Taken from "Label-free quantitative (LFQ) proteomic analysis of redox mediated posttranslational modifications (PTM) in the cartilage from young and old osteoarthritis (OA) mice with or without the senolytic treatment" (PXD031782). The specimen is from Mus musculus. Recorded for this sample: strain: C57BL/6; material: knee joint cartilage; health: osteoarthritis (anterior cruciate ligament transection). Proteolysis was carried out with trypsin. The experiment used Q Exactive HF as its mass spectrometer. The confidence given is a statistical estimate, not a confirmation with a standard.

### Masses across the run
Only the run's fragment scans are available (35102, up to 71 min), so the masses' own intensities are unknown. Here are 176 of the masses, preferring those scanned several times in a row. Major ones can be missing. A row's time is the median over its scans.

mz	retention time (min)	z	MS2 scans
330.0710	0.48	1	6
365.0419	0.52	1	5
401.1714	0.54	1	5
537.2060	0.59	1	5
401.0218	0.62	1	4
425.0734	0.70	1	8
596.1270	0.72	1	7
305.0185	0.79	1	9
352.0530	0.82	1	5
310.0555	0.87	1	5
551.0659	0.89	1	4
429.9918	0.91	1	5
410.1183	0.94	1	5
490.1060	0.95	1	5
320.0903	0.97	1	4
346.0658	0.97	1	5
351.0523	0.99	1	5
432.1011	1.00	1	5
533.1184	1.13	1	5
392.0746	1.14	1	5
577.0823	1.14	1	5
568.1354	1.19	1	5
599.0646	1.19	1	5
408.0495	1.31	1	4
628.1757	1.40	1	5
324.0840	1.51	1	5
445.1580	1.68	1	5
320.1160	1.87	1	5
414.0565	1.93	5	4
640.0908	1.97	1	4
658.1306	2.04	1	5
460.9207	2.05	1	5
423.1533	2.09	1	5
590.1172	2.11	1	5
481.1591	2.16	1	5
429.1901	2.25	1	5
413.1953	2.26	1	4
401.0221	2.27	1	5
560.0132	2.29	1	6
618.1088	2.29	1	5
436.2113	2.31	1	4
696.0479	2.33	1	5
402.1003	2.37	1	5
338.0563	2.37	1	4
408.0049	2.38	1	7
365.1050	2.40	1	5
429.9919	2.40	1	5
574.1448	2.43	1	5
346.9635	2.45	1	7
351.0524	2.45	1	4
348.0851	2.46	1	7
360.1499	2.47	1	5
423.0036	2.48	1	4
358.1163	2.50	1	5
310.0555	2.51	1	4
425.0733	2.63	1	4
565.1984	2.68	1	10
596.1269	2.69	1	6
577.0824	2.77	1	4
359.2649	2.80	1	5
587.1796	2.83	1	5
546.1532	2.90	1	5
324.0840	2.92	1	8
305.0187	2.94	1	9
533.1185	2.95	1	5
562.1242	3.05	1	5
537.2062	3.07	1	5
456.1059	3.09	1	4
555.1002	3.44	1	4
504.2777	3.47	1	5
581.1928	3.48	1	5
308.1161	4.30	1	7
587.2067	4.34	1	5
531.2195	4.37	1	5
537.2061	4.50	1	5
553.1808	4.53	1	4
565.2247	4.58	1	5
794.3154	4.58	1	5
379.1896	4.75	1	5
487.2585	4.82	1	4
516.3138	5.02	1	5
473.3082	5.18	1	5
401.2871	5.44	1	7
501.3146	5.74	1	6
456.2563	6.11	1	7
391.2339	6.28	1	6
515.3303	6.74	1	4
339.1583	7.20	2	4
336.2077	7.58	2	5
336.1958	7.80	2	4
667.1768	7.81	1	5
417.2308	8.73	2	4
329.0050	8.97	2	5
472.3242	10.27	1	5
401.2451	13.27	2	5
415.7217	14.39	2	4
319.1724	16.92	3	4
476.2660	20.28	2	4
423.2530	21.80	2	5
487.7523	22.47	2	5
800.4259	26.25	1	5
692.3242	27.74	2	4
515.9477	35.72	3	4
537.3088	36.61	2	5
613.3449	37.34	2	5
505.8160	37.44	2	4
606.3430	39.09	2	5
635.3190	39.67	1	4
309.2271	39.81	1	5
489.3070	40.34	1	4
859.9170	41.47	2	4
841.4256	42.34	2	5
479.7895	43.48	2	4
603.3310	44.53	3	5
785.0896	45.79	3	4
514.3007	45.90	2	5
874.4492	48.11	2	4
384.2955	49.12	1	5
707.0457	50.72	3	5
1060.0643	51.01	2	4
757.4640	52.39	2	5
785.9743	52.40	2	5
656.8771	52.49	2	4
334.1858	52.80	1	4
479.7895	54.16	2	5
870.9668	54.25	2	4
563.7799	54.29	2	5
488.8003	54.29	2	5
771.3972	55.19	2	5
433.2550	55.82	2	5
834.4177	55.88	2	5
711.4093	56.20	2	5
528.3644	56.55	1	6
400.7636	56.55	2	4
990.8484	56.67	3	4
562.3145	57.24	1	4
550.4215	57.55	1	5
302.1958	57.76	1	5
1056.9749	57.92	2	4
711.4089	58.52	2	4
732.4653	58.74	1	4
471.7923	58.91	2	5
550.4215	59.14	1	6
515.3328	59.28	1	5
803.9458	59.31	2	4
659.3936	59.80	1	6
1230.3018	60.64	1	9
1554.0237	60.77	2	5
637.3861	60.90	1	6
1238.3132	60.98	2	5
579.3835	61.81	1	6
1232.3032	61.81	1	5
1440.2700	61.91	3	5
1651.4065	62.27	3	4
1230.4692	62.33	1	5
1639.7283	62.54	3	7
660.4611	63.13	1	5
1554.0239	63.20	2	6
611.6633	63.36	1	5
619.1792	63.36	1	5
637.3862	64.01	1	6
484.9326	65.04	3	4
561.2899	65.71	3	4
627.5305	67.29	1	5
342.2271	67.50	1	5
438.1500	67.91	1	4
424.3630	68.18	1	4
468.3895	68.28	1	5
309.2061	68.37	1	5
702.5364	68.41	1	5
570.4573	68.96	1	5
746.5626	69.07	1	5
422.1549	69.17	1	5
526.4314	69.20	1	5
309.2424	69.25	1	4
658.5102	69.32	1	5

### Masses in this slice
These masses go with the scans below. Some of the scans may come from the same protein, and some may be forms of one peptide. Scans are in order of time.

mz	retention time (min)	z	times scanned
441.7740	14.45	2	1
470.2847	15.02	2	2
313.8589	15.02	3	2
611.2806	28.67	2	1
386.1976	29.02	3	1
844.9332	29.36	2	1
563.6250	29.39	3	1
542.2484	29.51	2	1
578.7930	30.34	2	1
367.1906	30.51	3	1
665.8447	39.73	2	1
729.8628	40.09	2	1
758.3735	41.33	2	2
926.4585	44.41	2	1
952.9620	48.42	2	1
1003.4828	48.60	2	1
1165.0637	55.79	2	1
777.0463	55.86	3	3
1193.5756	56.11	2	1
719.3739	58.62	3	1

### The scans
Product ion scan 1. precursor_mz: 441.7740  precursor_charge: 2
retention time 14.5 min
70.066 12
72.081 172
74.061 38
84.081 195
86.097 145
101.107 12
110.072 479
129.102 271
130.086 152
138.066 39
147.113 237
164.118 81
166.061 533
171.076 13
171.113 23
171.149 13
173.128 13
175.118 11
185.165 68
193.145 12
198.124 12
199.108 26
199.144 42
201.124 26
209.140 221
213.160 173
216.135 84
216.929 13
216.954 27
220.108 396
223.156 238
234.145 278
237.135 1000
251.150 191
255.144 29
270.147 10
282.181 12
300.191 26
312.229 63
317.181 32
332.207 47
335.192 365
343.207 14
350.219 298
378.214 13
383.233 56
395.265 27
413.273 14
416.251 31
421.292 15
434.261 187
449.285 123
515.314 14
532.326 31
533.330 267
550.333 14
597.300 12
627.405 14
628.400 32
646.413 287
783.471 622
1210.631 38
Fragment annotation:
y1 147.11
y2 234.15
y3 335.19
y4 434.26
y5 533.33
y6 646.41
y7 783.47
b2 237.14
b3 350.22
b4 449.29
y1-H2O 129.10
y1-NH3 130.09
y2-H2O 216.14
y3-H2O 317.18
y4-H2O 416.25
y5-H2O 515.31
y6-H2O 628.40
y7-H2O^2+ 383.23
b3-H2O 332.21
a2 209.14
a4 421.29
int(VV-CO) 171.15
int(VT-CO) 173.13
int(IV-CO) 185.17
int(VV) 199.14
int(VT) 201.12
int(IV) 213.16
int(HI-CO) 223.16
int(HI) 251.15
int(VVT-H2O) 282.18
int(VVT) 300.19
int(IVV) 312.23
int(IVVT) 413.27
Imm-V 72.08
Imm-T 74.06
Imm-K-NH3 84.08
Imm-L/I 86.10
Imm-K 101.11
Imm-H 110.07
Interpretation: VHIVVTSK - 99%
From: Collagen alpha-1(XII) chain (Col12a1, Q60847)

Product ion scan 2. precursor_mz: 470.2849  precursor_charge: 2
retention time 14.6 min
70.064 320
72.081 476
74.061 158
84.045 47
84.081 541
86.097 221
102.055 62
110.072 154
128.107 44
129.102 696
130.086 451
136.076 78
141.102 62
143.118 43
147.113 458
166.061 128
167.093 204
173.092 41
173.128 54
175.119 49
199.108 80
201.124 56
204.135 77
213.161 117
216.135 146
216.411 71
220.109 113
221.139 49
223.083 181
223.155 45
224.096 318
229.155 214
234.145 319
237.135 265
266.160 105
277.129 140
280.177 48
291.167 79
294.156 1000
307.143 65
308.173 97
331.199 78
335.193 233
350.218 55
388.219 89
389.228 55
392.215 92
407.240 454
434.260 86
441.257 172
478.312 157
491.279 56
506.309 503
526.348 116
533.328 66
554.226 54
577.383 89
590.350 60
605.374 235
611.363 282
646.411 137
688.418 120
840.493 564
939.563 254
Against scan 1, this peptide measures about 57.02 Da heavier. Shared peaks include that scan's y1, y2, y3, y4, y5 and y6. Shifted by that mass: scan 1's b2 to 294.16, b3 to 407.24, b4 to 506.31, y7 to 840.49.
Fragment annotation:
y1 147.11
y2 234.15
y3 335.19
y4 434.26
y5 533.33
y6 646.41
y7 840.49
b2 294.16
b3 407.24
b4 506.31
b5 605.37
y1-H2O 129.10
y1-NH3 130.09
y2-H2O 216.14
b3-H2O 389.23
b6-H2O 688.42
a2 266.16
a4 478.31
a5 577.38
precursor 939.56
int(VT-CO) 173.13
int(VT) 201.12
int(IV) 213.16
int(H[+57.0215]I-CO) 280.18
int(H[+57.0215]I) 308.17
Imm-V 72.08
Imm-T 74.06
Imm-K-NH3 84.08
Imm-L/I 86.10
Imm-H 110.07
Interpretation: VH[+57.0215]IVVTSK - 85%; else [+57.0215]-VHIVVTSK - 5%
The doubt is over which residue is modified.
From: Collagen alpha-1(XII) chain (Col12a1, Q60847)

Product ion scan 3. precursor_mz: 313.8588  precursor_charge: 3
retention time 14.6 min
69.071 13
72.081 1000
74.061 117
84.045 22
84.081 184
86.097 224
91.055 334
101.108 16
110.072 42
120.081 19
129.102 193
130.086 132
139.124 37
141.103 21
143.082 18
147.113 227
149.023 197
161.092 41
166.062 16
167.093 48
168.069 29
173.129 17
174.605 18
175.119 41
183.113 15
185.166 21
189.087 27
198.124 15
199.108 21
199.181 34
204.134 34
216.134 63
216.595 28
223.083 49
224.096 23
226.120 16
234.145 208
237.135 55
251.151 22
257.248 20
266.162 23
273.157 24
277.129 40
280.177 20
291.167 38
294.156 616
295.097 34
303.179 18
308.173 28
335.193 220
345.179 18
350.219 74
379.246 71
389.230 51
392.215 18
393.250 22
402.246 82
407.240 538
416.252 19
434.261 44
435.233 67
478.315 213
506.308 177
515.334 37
Fragment annotation:
y1 147.11
y1^2+ 74.06
y2 234.15
y3 335.19
y4 434.26
b2 294.16
b3 407.24
b4 506.31
y1-NH3 130.09
y2-H2O 216.13
y4-H2O 416.25
b3-H2O 389.23
a1 129.10
a2 266.16
a3 379.25
a4 478.32
int(TS-CO) 161.09
int(TS) 189.09
int(HI) 251.15
int(HIV) 350.22
Imm-V 72.08
Imm-K-NH3 84.08
Imm-L/I 86.10
Imm-K 101.11
Imm-H 110.07
Interpretation: [+57.0215]-VHIVVTSK - 50%; else VH[+57.0215]IVVTSK - 25%
The doubt is over which residue is modified.
From: Collagen alpha-1(XII) chain (Col12a1, Q60847), if the peptide is right

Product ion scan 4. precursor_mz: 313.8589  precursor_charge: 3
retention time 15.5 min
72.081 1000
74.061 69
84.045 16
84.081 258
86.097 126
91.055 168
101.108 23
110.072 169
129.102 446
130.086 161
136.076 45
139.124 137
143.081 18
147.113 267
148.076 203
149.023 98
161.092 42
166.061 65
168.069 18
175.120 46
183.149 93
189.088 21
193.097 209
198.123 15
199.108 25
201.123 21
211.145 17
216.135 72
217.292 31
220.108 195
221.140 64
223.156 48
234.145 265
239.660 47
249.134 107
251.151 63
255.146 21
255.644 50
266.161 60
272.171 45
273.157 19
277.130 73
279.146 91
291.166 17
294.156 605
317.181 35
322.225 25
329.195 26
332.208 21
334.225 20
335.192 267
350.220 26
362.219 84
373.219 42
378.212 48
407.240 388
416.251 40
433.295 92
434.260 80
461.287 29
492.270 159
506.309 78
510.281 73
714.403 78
Same neutral mass as scan 2, in a different charge state. A modification may sit on another residue here, which would move the fragments between the two sites. The peaks in common include that scan's b2, b3, b4, y1, y2, y3 and y4.
Fragment annotation:
y1 147.11
y1^2+ 74.06
y2 234.15
y3 335.19
y4 434.26
b2 294.16
b3 407.24
b4 506.31
y1-NH3 130.09
y2-H2O 216.14
y3-H2O 317.18
y4-H2O 416.25
a1 129.10
a2 266.16
int(TS-CO) 161.09
int(TS) 189.09
int(VT) 201.12
int(HI-CO) 223.16
int(HI) 251.15
int(HIV) 350.22
Imm-V 72.08
Imm-K-NH3 84.08
Imm-L/I 86.10
Imm-K 101.11
Imm-H 110.07
Interpretation: [+57.0215]-VHIVVTSK - 55%; else VH[+57.0215]IVVTSK - 20%
The doubt is over which residue is modified.
From: Collagen alpha-1(XII) chain (Col12a1, Q60847), if the peptide is right

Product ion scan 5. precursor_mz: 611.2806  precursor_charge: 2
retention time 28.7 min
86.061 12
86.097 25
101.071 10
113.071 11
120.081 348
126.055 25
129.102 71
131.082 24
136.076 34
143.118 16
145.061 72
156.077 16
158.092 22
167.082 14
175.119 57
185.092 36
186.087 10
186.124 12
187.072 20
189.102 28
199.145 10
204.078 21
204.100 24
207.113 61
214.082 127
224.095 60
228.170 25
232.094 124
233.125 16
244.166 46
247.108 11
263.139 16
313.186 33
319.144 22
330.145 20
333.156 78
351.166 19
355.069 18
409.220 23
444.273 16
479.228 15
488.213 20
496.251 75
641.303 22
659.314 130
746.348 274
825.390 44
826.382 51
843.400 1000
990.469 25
Fragment annotation:
y1 175.12
y3 409.22
y4 496.25
y5 659.31
y6 746.35
y7 843.40
y8 990.47
b2 145.06
b3 232.09
y1-NH3 158.09
y4-NH3 479.23
y5-H2O 641.30
y7-H2O 825.39
y7-NH3 826.38
b3-H2O 214.08
a3 204.10
int(PS-H2O) 167.08
int(PS) 185.09
Imm-F 120.08
Imm-Y 136.08
Interpretation: SGSFPSYSAYR - 99%
From: Collagen alpha-1(XII) chain (Col12a1, Q60847)

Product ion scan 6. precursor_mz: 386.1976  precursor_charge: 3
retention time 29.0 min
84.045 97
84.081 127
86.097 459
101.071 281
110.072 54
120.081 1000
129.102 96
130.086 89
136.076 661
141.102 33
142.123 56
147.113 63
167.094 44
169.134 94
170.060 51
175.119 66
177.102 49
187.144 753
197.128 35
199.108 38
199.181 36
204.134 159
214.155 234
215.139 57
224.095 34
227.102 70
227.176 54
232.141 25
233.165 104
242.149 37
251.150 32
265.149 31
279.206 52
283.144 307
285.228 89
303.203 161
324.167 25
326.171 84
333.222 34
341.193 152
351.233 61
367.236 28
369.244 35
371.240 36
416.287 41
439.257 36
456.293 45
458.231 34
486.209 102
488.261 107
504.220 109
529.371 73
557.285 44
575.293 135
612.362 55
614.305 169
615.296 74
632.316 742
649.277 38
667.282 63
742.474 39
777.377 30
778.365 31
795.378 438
Fragment annotation:
y1 147.11
y2 341.19
y3 488.26
y4 575.29
y5 632.32
y6 795.38
b2 215.14
y1-H2O 129.10
y1-NH3 130.09
y2-NH3 324.17
y4-H2O 557.29
y5-H2O 614.31
b2-H2O 197.13
a2 187.14
int(GSFH[+57.0215]) 486.21
Imm-K-NH3 84.08
Imm-L/I 86.10
Imm-H 110.07
Imm-F 120.08
Imm-Y 136.08
Interpretation: TLFYGSFH[+57.0215]K - 75%
From: Collagen alpha-1(XII) chain (Col12a1, Q60847), if the peptide is right

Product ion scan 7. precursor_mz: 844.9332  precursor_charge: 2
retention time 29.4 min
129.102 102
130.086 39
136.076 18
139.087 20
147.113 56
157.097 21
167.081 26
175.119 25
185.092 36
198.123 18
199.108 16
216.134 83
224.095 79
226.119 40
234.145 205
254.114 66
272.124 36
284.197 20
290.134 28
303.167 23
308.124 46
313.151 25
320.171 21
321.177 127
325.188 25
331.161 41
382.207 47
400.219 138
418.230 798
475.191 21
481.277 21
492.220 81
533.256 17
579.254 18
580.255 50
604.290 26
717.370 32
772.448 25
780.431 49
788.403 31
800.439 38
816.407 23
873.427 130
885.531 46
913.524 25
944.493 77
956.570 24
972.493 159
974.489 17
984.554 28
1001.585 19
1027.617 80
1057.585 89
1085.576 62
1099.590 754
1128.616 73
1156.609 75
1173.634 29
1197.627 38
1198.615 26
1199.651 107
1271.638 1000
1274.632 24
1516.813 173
Fragment annotation:
y1 147.11
y2 234.15
y3 321.18
y4 418.23
y5 533.26
y6 604.29
y14 1516.81
b3 492.22
b6 816.41
b7 873.43
b8 972.49
b9 1085.58
b10 1156.61
b11 1271.64
y1-H2O 129.10
y1-NH3 130.09
y2-H2O 216.13
y3-H2O 303.17
y4-H2O 400.22
b3-NH3 475.19
a2 308.12
a6 788.40
a8 944.49
a9 1057.59
a10 1128.62
int(VG) 157.10
int(PS-H2O) 167.08
int(PS) 185.09
int(PQ-CO) 198.12
int(PQ) 226.12
int(PSS-H2O) 254.11
int(PSS) 272.12
int(VIA) 284.20
int(YR) 320.17
int(PQV) 325.19
int(PQVG) 382.21
int(PQVGV) 481.28
Imm-Y 136.08
Interpretation: [+57.0215]-DYRPQVGVIADPSSK - 85%
From: Collagen alpha-1(XII) chain (Col12a1, Q60847)

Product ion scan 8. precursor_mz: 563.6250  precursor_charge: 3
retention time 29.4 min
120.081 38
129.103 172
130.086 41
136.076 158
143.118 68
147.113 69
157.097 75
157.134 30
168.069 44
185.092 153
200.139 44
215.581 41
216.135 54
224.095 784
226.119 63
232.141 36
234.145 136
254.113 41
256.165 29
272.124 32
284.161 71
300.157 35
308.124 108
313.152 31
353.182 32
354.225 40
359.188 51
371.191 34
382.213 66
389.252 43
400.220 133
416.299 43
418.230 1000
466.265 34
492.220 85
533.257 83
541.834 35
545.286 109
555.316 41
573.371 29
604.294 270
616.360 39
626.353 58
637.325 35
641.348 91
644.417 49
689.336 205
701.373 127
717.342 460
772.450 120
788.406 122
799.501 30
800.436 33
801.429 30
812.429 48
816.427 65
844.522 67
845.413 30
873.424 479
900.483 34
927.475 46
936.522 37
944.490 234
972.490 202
Same neutral mass as scan 7, at another charge and at about the same time. The peaks in common include that scan's b3, b7, b8, y1, y2, y4, y5 and y6.
Fragment annotation:
y1 147.11
y2 234.15
y4 418.23
y5 533.26
y6 604.29
b3 492.22
b7 873.42
b8 972.49
y1-H2O 129.10
y1-NH3 130.09
y2-H2O 216.14
y4-H2O 400.22
a2 308.12
a8 944.49
int(VG) 157.10
int(PS) 185.09
int(PQ) 226.12
int(PSS-H2O) 254.11
int(VGV) 256.17
int(PSS) 272.12
int(IAD) 300.16
int(YRPQ) 545.29
Imm-Y 136.08
Interpretation: [+57.0215]-DYRPQVGVIADPSSK - 70%
From: Collagen alpha-1(XII) chain (Col12a1, Q60847), if the peptide is right

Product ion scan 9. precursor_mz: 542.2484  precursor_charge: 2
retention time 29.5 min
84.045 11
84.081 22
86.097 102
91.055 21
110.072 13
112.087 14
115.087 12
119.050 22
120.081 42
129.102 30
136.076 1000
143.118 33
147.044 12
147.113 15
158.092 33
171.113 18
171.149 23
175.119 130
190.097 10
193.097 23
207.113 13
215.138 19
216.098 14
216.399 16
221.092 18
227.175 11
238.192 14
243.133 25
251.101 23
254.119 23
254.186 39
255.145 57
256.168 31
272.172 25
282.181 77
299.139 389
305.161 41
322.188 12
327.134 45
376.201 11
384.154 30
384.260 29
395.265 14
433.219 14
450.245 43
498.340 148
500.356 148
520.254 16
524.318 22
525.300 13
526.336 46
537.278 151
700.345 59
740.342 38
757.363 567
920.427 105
Fragment annotation:
y1 175.12
y2 322.19
y4 450.25
y5 537.28
y6 700.35
y7 757.36
y8 920.43
b2 327.13
b3 384.15
y1-NH3 158.09
y2-NH3 305.16
y3-NH3 376.20
y4-NH3 433.22
y5-NH3 520.25
y7-NH3 740.34
a2 299.14
int(YG-CO) 193.10
int(SGA) 216.10
int(YG) 221.09
int(YS) 251.10
Imm-R-NH3 112.09
Imm-F 120.08
Imm-Y 136.08
Interpretation: YYGYSGAFR - 99%
From: Melanotransferrin (Meltf, Q9R0R1)

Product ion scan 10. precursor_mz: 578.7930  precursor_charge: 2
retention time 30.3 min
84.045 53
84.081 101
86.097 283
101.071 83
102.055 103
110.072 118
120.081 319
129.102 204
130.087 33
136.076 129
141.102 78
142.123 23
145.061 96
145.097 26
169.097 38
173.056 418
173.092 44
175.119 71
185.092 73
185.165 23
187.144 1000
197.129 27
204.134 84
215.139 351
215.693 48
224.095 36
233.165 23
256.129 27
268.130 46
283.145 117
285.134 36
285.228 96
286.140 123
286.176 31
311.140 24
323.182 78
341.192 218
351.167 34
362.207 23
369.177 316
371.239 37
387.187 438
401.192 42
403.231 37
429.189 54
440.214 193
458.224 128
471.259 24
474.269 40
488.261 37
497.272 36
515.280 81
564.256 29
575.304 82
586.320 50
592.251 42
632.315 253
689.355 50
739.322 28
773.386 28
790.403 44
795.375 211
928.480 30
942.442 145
Fragment annotation:
y2 341.19
y3 488.26
y5 632.32
y6 795.38
y7 942.44
b2 215.14
b3 362.21
y1-H2O 129.10
y1-NH3 130.09
y2-H2O 323.18
b2-H2O 197.13
a2 187.14
int(GS) 145.06
int(FY-CO) 283.15
int(FY) 311.14
int(SFH[+57.0215]) 429.19
Imm-K-NH3 84.08
Imm-L/I 86.10
Imm-H 110.07
Imm-F 120.08
Imm-Y 136.08
Interpretation: TLFYGSFH[+57.0215]K - 75%
From: Collagen alpha-1(XII) chain (Col12a1, Q60847), if the peptide is right

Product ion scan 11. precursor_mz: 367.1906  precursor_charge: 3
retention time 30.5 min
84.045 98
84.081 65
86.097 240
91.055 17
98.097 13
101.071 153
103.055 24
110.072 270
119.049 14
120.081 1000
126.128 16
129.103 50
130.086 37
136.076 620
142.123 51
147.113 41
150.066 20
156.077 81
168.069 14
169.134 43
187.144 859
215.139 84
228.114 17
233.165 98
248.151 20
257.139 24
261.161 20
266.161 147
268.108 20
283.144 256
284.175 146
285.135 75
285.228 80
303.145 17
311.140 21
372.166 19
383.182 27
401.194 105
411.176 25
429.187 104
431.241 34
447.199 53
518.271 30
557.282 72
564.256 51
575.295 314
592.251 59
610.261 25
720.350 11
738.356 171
Fragment annotation:
y1 147.11
y2 284.18
y3 431.24
y4 518.27
y5 575.30
y6 738.36
b2 215.14
y1-H2O 129.10
y1-NH3 130.09
y2-H2O 266.16
y5-H2O 557.28
y6-H2O 720.35
a2 187.14
int(LF-CO) 233.17
int(FH-CO) 257.14
int(LF) 261.16
int(FY-CO) 283.14
int(FH) 285.14
int(FY) 311.14
int(SFH) 372.17
int(GSFH) 429.19
Imm-K-NH3 84.08
Imm-L/I 86.10
Imm-H 110.07
Imm-F 120.08
Imm-Y 136.08
Interpretation: TLFYGSFHK - 99%
From: Collagen alpha-1(XII) chain (Col12a1, Q60847)

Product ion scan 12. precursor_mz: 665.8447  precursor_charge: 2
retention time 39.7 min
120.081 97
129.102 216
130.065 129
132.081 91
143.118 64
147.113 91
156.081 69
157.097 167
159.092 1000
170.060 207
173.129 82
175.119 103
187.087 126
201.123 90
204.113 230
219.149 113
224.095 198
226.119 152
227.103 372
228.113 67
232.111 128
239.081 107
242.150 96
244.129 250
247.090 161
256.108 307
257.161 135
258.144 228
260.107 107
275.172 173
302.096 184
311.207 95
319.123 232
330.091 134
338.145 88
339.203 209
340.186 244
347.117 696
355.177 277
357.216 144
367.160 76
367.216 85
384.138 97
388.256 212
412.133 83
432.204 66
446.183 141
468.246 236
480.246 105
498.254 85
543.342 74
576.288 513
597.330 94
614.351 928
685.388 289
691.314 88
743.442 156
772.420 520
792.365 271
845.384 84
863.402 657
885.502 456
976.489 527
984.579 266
Fragment annotation:
y1 147.11
y2 275.17
y3 388.26
y5 614.35
y6 685.39
y7 772.42
y8 885.50
y9 984.58
b2 347.12
b3 446.18
y1-H2O 129.10
y2-H2O 257.16
y2-NH3 258.14
y5-NH3 597.33
a2 319.12
int(PEI) 340.19
int(PEIQ) 468.25
Imm-W 159.09
Interpretation: WC[+57.0215]VLSAPEIQK - 99%
From: Melanotransferrin (Meltf, Q9R0R1)

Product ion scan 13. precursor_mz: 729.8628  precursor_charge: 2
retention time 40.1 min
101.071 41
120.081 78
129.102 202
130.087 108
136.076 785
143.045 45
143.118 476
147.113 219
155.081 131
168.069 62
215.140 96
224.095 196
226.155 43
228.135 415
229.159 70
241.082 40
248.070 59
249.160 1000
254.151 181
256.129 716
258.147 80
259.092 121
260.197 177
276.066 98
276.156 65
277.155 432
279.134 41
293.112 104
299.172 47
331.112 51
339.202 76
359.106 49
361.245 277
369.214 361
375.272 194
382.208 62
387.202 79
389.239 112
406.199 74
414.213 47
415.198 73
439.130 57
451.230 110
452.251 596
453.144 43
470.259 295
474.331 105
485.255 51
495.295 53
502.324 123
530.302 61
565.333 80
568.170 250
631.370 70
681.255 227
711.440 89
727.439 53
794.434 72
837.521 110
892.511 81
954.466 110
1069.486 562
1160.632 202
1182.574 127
Fragment annotation:
y1 147.11
y2 276.16
y3 389.24
y4 502.32
y5 631.37
y6 794.43
y7 954.47
y8 1069.49
y9 1182.57
b2 277.16
y1-H2O 129.10
y1-NH3 130.09
y2-H2O 258.15
a2 249.16
int(YEI) 406.20
int(DC[+57.0215]Y) 439.13
int(C[+57.0215]YE) 453.14
int(DC[+57.0215]YE) 568.17
Imm-Y 136.08
Interpretation: IYIDC[+57.0215]YEIIEK - 99%
From: Collagen alpha-1(XII) chain (Col12a1, Q60847)

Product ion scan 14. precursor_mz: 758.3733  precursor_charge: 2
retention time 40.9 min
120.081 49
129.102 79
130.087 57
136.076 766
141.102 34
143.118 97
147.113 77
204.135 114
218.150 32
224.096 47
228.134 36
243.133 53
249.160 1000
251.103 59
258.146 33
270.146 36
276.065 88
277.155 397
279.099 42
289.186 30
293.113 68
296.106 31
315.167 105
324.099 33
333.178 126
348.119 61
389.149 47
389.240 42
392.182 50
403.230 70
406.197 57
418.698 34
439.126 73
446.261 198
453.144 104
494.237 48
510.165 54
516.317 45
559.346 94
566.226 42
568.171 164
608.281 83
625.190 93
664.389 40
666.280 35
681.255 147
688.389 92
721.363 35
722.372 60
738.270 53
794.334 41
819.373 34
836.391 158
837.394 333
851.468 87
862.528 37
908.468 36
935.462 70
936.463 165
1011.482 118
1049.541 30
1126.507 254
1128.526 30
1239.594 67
Relative to scan 13, the neutral mass is about 57.02 Da heavier. Shared peaks include scan 13's b2 and y1. Shifted by that mass: that scan's y2 to 333.18, y3 to 446.26, y4 to 559.35, y5 to 688.39, y7 to 1011.48.
Fragment annotation:
y1 147.11
y2 333.18
y3 446.26
y4 559.35
y5 688.39
y7 1011.48
y8 1126.51
y9 1239.59
b2 277.16
y1-H2O 129.10
y1-NH3 130.09
y2-H2O 315.17
a2 249.16
int(EI) 243.13
int(DC[+57.0215]) 276.07
int(YE) 293.11
int(C[+57.0215]Y-CO) 296.11
int(C[+57.0215]Y) 324.10
int(IDC[+57.0215]) 389.15
int(YID) 392.18
int(YEI) 406.20
int(DC[+57.0215]Y) 439.13
int(C[+57.0215]YE) 453.14
int(C[+57.0215]YEI) 566.23
int(DC[+57.0215]YE) 568.17
Imm-Y 136.08
Interpretation: IYIDC[+57.0215]YEIIE[+57.0215]K - 75%
From: Collagen alpha-1(XII) chain (Col12a1, Q60847), if the peptide is right

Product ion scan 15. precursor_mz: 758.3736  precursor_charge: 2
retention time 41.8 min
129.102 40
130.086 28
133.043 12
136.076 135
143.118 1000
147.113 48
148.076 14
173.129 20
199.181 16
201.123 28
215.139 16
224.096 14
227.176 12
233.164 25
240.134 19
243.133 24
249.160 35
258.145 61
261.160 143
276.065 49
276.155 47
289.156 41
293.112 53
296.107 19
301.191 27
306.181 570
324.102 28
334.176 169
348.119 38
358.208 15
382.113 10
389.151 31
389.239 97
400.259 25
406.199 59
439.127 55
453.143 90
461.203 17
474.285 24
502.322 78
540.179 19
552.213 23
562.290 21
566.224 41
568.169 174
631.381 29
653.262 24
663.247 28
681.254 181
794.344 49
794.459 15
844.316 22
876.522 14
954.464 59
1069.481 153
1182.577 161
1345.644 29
Against scan 13, this peptide measures about 57.02 Da heavier. Shared peaks include that scan's y1, y2, y3, y4, y7, y8 and y9. Moved by the same mass: scan 13's b2 to 334.18.
Fragment annotation:
y1 147.11
y2 276.16
y3 389.24
y4 502.32
y7 954.46
y8 1069.48
y9 1182.58
y10 1345.64
b2 334.18
b4 562.29
y1-H2O 129.10
y1-NH3 130.09
y2-H2O 258.15
a1 143.12
a2 306.18
int(II-CO) 199.18
int(EI-CO) 215.14
int(II) 227.18
int(EI) 243.13
int(DC[+57.0215]) 276.07
int(YE) 293.11
int(C[+57.0215]Y-CO) 296.11
int(C[+57.0215]Y) 324.10
int(IDC[+57.0215]) 389.15
int(YEI) 406.20
int(DC[+57.0215]Y) 439.13
int(C[+57.0215]YE) 453.14
int(YIDC[+57.0215]) 552.21
int(C[+57.0215]YEI) 566.22
int(DC[+57.0215]YE) 568.17
Imm-C(cam) 133.04
Imm-Y 136.08
Interpretation: [+57.0215]-IYIDC[+57.0215]YEIIEK - 85%
From: Collagen alpha-1(XII) chain (Col12a1, Q60847)

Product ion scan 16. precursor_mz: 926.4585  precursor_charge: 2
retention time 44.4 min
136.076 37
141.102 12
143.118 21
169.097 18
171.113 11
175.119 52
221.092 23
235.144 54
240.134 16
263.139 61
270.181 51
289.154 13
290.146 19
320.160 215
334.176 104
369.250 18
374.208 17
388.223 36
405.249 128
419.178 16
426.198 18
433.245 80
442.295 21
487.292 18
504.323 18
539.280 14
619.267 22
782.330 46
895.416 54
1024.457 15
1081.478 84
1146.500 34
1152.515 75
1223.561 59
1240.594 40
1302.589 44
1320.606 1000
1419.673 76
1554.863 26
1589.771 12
Fragment annotation:
y1 175.12
y2 290.15
y5 619.27
y6 782.33
y7 895.42
y8 1024.46
y9 1081.48
y10 1152.52
y11 1223.56
y12 1320.61
y13 1419.67
y15 1589.77
b2 263.14
b3 320.16
b4 433.25
y12-H2O 1302.59
a2 235.14
a4 405.25
int(PA-CO) 141.10
int(GL-CO) 143.12
int(PA) 169.10
int(GL) 171.11
int(YG) 221.09
int(PAA) 240.13
int(GLV) 270.18
int(YGL) 334.18
int(PAAGE) 426.20
int(PAAGEL) 539.28
Imm-Y 136.08
Interpretation: VYGLVPAAGELYAEEDR - 99%
From: Melanotransferrin (Meltf, Q9R0R1)

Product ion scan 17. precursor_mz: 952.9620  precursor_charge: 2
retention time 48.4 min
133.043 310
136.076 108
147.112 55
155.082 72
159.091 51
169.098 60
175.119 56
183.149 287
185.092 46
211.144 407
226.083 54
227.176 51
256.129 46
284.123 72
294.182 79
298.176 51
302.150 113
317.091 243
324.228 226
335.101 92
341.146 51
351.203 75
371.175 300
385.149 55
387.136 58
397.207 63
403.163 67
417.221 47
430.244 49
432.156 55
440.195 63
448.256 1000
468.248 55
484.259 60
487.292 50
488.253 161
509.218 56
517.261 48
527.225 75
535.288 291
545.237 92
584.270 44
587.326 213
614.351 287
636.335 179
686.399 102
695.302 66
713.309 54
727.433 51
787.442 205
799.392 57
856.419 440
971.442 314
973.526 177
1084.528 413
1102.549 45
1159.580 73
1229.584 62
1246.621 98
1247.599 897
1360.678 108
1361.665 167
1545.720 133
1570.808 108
Fragment annotation:
y1 147.11
y2 294.18
y3 351.20
y4 448.26
y5 535.29
y6 636.34
y7 799.39
y8 856.42
y9 971.44
y10 1084.53
y11 1247.60
y12 1360.68
y14 1570.81
b3 335.10
b4 432.16
b5 545.24
y4-H2O 430.24
y11-H2O 1229.58
b3-H2O 317.09
b5-H2O 527.23
int(PG) 155.08
int(PL-CO) 183.15
int(SP) 185.09
int(PL) 211.14
int(LI) 227.18
int(PGF) 302.15
int(PLI) 324.23
int(C[+57.0215]PL) 371.18
int(C[+57.0215]PLI) 484.26
int(PLIY) 487.29
Imm-C(cam) 133.04
Imm-Y 136.08
Interpretation: SSC[+57.0215]PLIYLDGYTSPGFK - 99%
From: Collagen alpha-1(XII) chain (Col12a1, Q60847)

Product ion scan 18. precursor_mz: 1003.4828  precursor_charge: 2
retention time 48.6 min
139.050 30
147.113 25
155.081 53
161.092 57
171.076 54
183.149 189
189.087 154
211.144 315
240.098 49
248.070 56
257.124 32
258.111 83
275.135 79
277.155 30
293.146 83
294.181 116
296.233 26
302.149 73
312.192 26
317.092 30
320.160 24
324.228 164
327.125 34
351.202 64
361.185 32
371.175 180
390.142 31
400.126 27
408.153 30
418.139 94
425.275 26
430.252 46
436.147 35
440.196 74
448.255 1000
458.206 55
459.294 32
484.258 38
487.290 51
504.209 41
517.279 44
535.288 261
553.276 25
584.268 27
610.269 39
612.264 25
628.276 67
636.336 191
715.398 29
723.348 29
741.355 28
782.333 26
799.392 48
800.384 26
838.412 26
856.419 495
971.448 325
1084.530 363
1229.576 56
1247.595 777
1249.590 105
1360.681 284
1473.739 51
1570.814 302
Against scan 17, this peptide measures about 101.04 Da heavier. The peaks in common include scan 17's y6, y7, y8, y9, y10, y11, y12 and y14. Shifted by that mass: scan 17's b3 to 436.15 (b4 here).
Fragment annotation:
y1 147.11
y2 294.18
y3 351.20
y4 448.26
y5 535.29
y6 636.34
y7 799.39
y8 856.42
y9 971.45
y10 1084.53
y11 1247.60
y12 1360.68
y14 1570.81
b2 189.09
b4 436.15
y2-NH3 277.16
y5-H2O 517.28
y8-H2O 838.41
y11-H2O 1229.58
b2-H2O 171.08
b3-H2O 258.11
b4-H2O 418.14
b6-H2O 628.28
b7-H2O 741.36
a2 161.09
a4 408.15
int(PG) 155.08
int(PL-CO) 183.15
int(PL) 211.14
int(SC[+57.0215]) 248.07
int(PGF) 302.15
int(PLI) 324.23
int(C[+57.0215]PL) 371.18
int(SC[+57.0215]PL) 458.21
int(C[+57.0215]PLI) 484.26
int(PLIY) 487.29
int(PLIYLD) 715.40
Interpretation: TSSC[+57.0215]PLIYLDGYTSPGFK - 99%
From: Collagen alpha-1(XII) chain (Col12a1, Q60847)

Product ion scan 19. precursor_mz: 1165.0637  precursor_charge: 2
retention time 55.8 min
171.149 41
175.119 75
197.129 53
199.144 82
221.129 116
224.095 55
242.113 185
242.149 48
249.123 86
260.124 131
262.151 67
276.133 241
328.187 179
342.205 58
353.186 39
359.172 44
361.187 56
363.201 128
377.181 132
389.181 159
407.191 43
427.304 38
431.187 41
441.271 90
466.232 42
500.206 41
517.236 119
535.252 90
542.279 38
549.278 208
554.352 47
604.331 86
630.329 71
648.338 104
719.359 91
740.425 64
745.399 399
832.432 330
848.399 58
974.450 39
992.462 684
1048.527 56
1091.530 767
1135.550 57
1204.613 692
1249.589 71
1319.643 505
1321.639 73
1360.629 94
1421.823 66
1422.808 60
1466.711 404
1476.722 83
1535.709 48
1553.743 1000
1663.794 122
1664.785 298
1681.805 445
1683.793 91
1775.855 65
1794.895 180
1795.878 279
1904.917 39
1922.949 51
Fragment annotation:
y1 175.12
y2 262.15
y3 363.20
y4 549.28
y6 745.40
y7 832.43
y8 992.46
y9 1091.53
y10 1204.61
y11 1319.64
y12 1466.71
y13 1553.74
y15 1794.90
y16 1922.95
b3 260.12
b4 407.19
b5 535.25
b6 648.34
b15 1681.81
y8-H2O 974.45
y16-H2O 1904.92
b3-H2O 242.11
b4-H2O 389.18
b5-H2O 517.24
b6-H2O 630.33
b15-H2O 1663.79
int(PV) 197.13
int(TF-CO) 221.13
int(QI) 242.15
int(TF) 249.12
int(FQ) 276.13
int(DIV) 328.19
int(TFQ-H2O) 359.17
int(TFQ) 377.18
Interpretation: SATFQIQSFDIVC[+57.0215]SPVWTSR - 99%
From: Collagen alpha-1(XII) chain (Col12a1, Q60847)

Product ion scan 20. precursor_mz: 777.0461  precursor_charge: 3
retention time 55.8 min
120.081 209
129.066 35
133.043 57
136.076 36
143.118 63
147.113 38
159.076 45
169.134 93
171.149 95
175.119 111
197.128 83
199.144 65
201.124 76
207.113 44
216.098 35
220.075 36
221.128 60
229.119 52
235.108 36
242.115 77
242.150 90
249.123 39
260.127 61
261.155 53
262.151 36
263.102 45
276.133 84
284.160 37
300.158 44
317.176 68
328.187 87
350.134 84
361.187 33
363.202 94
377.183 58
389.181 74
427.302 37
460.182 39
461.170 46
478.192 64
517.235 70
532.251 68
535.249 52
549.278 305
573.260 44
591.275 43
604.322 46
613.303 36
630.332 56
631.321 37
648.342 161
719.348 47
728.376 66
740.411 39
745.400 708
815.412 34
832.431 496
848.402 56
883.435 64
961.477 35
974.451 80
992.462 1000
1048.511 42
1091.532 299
The same neutral mass as scan 19, at another charge and at about the same time. Recurring here: that scan's y1, y2, y3, y4, y6, y7, y8 and y9.
Fragment annotation:
y1 175.12
y2 262.15
y3 363.20
y4 549.28
y6 745.40
y7 832.43
y8 992.46
y9 1091.53
b2 159.08
b3 260.13
b5 535.25
y4-NH3 532.25
y6-NH3 728.38
y7-NH3 815.41
y8-H2O 974.45
b3-H2O 242.12
b4-H2O 389.18
int(PV-CO) 169.13
int(PV) 197.13
int(DI-CO) 201.12
int(SF-CO) 207.11
int(QS) 216.10
int(TF-CO) 221.13
int(DI) 229.12
int(SF) 235.11
int(QI) 242.15
int(TF) 249.12
int(FD) 263.10
int(FQ) 276.13
int(SPV) 284.16
int(DIV) 328.19
int(SFD) 350.13
int(TFQ) 377.18
int(QSFD) 478.19
Imm-F 120.08
Imm-C(cam) 133.04
Interpretation: SATFQIQSFDIVC[+57.0215]SPVWTSR - 99%
From: Collagen alpha-1(XII) chain (Col12a1, Q60847)

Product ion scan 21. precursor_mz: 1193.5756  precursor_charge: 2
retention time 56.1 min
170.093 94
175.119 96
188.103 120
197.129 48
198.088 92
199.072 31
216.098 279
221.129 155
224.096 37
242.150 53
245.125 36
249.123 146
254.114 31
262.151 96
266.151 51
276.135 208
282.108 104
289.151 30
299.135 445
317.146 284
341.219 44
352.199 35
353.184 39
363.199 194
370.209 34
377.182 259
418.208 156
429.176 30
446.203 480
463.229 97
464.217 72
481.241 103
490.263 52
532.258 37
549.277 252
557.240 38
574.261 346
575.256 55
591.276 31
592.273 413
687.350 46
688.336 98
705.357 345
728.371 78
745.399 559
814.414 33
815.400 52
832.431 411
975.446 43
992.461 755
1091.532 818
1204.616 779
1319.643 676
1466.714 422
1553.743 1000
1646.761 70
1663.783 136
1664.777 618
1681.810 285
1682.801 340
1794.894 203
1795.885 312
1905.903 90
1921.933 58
Relative to scan 20, the neutral mass is about 57.02 Da heavier. Shared peaks include that scan's y1, y2, y3, y4, y6, y7, y8 and y9. Shifted by that mass: scan 20's b2 to 216.10, b3 to 317.15, b5 to 592.27.
Fragment annotation:
y1 175.12
y2 262.15
y3 363.20
y4 549.28
y6 745.40
y7 832.43
y8 992.46
y9 1091.53
y10 1204.62
y11 1319.64
y12 1466.71
y13 1553.74
y14 1681.81
y15 1794.89
b2 216.10
b3 317.15
b4 464.22
b5 592.27
b6 705.36
y2-NH3 245.13
y6-NH3 728.37
y7-H2O 814.41
y14-H2O 1663.78
y14-NH3 1664.78
y16-NH3 1905.90
b2-H2O 198.09
b3-H2O 299.14
b4-H2O 446.20
b5-H2O 574.26
b6-H2O 687.35
b6-NH3 688.34
b7-H2O 815.40
a2 188.10
a3 289.15
int(PV) 197.13
int(TF-CO) 221.13
int(QI) 242.15
int(TF) 249.12
int(FQ) 276.14
int(QIQ) 370.21
int(TFQ) 377.18
int(TFQI) 490.26
y14 M+1 1682.80
y15 M+1 1795.89
Interpretation: [+57.0215]-SATFQIQSFDIVC[+57.0215]SPVWTSR - 70%
From: Collagen alpha-1(XII) chain (Col12a1, Q60847), if the peptide is right

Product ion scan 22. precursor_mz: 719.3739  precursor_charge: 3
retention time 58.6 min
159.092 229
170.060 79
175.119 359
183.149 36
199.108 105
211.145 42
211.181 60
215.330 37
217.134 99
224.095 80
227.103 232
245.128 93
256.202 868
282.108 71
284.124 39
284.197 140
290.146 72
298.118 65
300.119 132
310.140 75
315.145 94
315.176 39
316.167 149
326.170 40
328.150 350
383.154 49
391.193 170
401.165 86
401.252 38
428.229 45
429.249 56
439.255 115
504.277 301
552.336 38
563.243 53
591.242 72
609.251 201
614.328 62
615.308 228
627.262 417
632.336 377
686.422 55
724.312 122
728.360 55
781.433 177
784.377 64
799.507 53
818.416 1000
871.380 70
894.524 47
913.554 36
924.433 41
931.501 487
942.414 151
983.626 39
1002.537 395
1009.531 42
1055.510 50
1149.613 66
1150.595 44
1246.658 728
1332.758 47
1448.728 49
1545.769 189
Fragment annotation:
y1 175.12
y2 290.15
y3 391.19
y4 504.28
y5 632.34
y6 818.42
y7 931.50
y8 1002.54
y9 1149.61
y10 1246.66
y12 1448.73
y13 1545.77
b2 284.20
y5-H2O 614.33
y5-NH3 615.31
a2 256.20
int(LP-CO) 183.15
int(TP) 199.11
int(LP) 211.15
int(PF-CO) 217.13
int(PE) 227.10
int(PF) 245.13
int(PSD-H2O) 282.11
int(PSD) 300.12
int(PET-H2O) 310.14
int(WQ) 315.15
int(PFA) 316.17
int(PET) 328.15
int(TPSD) 401.17
int(IWQ) 428.23
int(PFAI) 429.25
int(PETPSD) 627.26
Imm-W 159.09
Interpretation: [+57.0215]-LLPETPSDPFAIWQITDR - 70%
From: Collagen alpha-1(XII) chain (Col12a1, Q60847), if the peptide is right

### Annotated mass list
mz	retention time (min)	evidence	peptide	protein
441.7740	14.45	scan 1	VHIVVTSK	Col12a1
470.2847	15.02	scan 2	VH[+57.0215]IVVTSK (site uncertain)	Col12a1
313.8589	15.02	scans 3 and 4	[+57.0215]-VHIVVTSK (uncertain)	Col12a1, if the peptide is right
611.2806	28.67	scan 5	SGSFPSYSAYR	Col12a1
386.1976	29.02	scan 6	TLFYGSFH[+57.0215]K (uncertain)	Col12a1, if the peptide is right
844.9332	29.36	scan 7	[+57.0215]-DYRPQVGVIADPSSK	Col12a1
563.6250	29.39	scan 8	[+57.0215]-DYRPQVGVIADPSSK (uncertain)	Col12a1, if the peptide is right
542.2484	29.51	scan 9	YYGYSGAFR	Meltf
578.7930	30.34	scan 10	TLFYGSFH[+57.0215]K (uncertain)	Col12a1, if the peptide is right
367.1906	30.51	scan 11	TLFYGSFHK	Col12a1
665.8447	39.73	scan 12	WC[+57.0215]VLSAPEIQK	Meltf
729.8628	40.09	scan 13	IYIDC[+57.0215]YEIIEK	Col12a1
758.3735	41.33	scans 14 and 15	[+57.0215]-IYIDC[+57.0215]YEIIEK	Col12a1
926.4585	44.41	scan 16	VYGLVPAAGELYAEEDR	Meltf
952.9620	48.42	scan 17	SSC[+57.0215]PLIYLDGYTSPGFK	Col12a1
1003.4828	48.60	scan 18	TSSC[+57.0215]PLIYLDGYTSPGFK	Col12a1
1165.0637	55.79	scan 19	SATFQIQSFDIVC[+57.0215]SPVWTSR	Col12a1
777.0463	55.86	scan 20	SATFQIQSFDIVC[+57.0215]SPVWTSR	Col12a1
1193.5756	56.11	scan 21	[+57.0215]-SATFQIQSFDIVC[+57.0215]SPVWTSR (uncertain)	Col12a1, if the peptide is right
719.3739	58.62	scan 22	[+57.0215]-LLPETPSDPFAIWQITDR (uncertain)	Col12a1, if the peptide is right

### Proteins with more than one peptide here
- Scans 1, 2, 5, 7, 11, 13, 15, 17, 18, 19 and 20: 8 peptides of Collagen alpha-1(XII) chain (Col12a1, Q60847). These scans cover residues 2507-2524, 2546-2556, 2605-2619, 2644-2660, 2664-2674 and 2700-2719 of its 3120 residues. Scans 3, 4, 6, 8, 10, 14, 21 and 22 may belong here too.
- Scans 9, 12 and 16: 3 peptides of Melanotransferrin (Meltf, Q9R0R1). These scans cover residues 368-378, 431-447 and 553-561 of its 738 residues.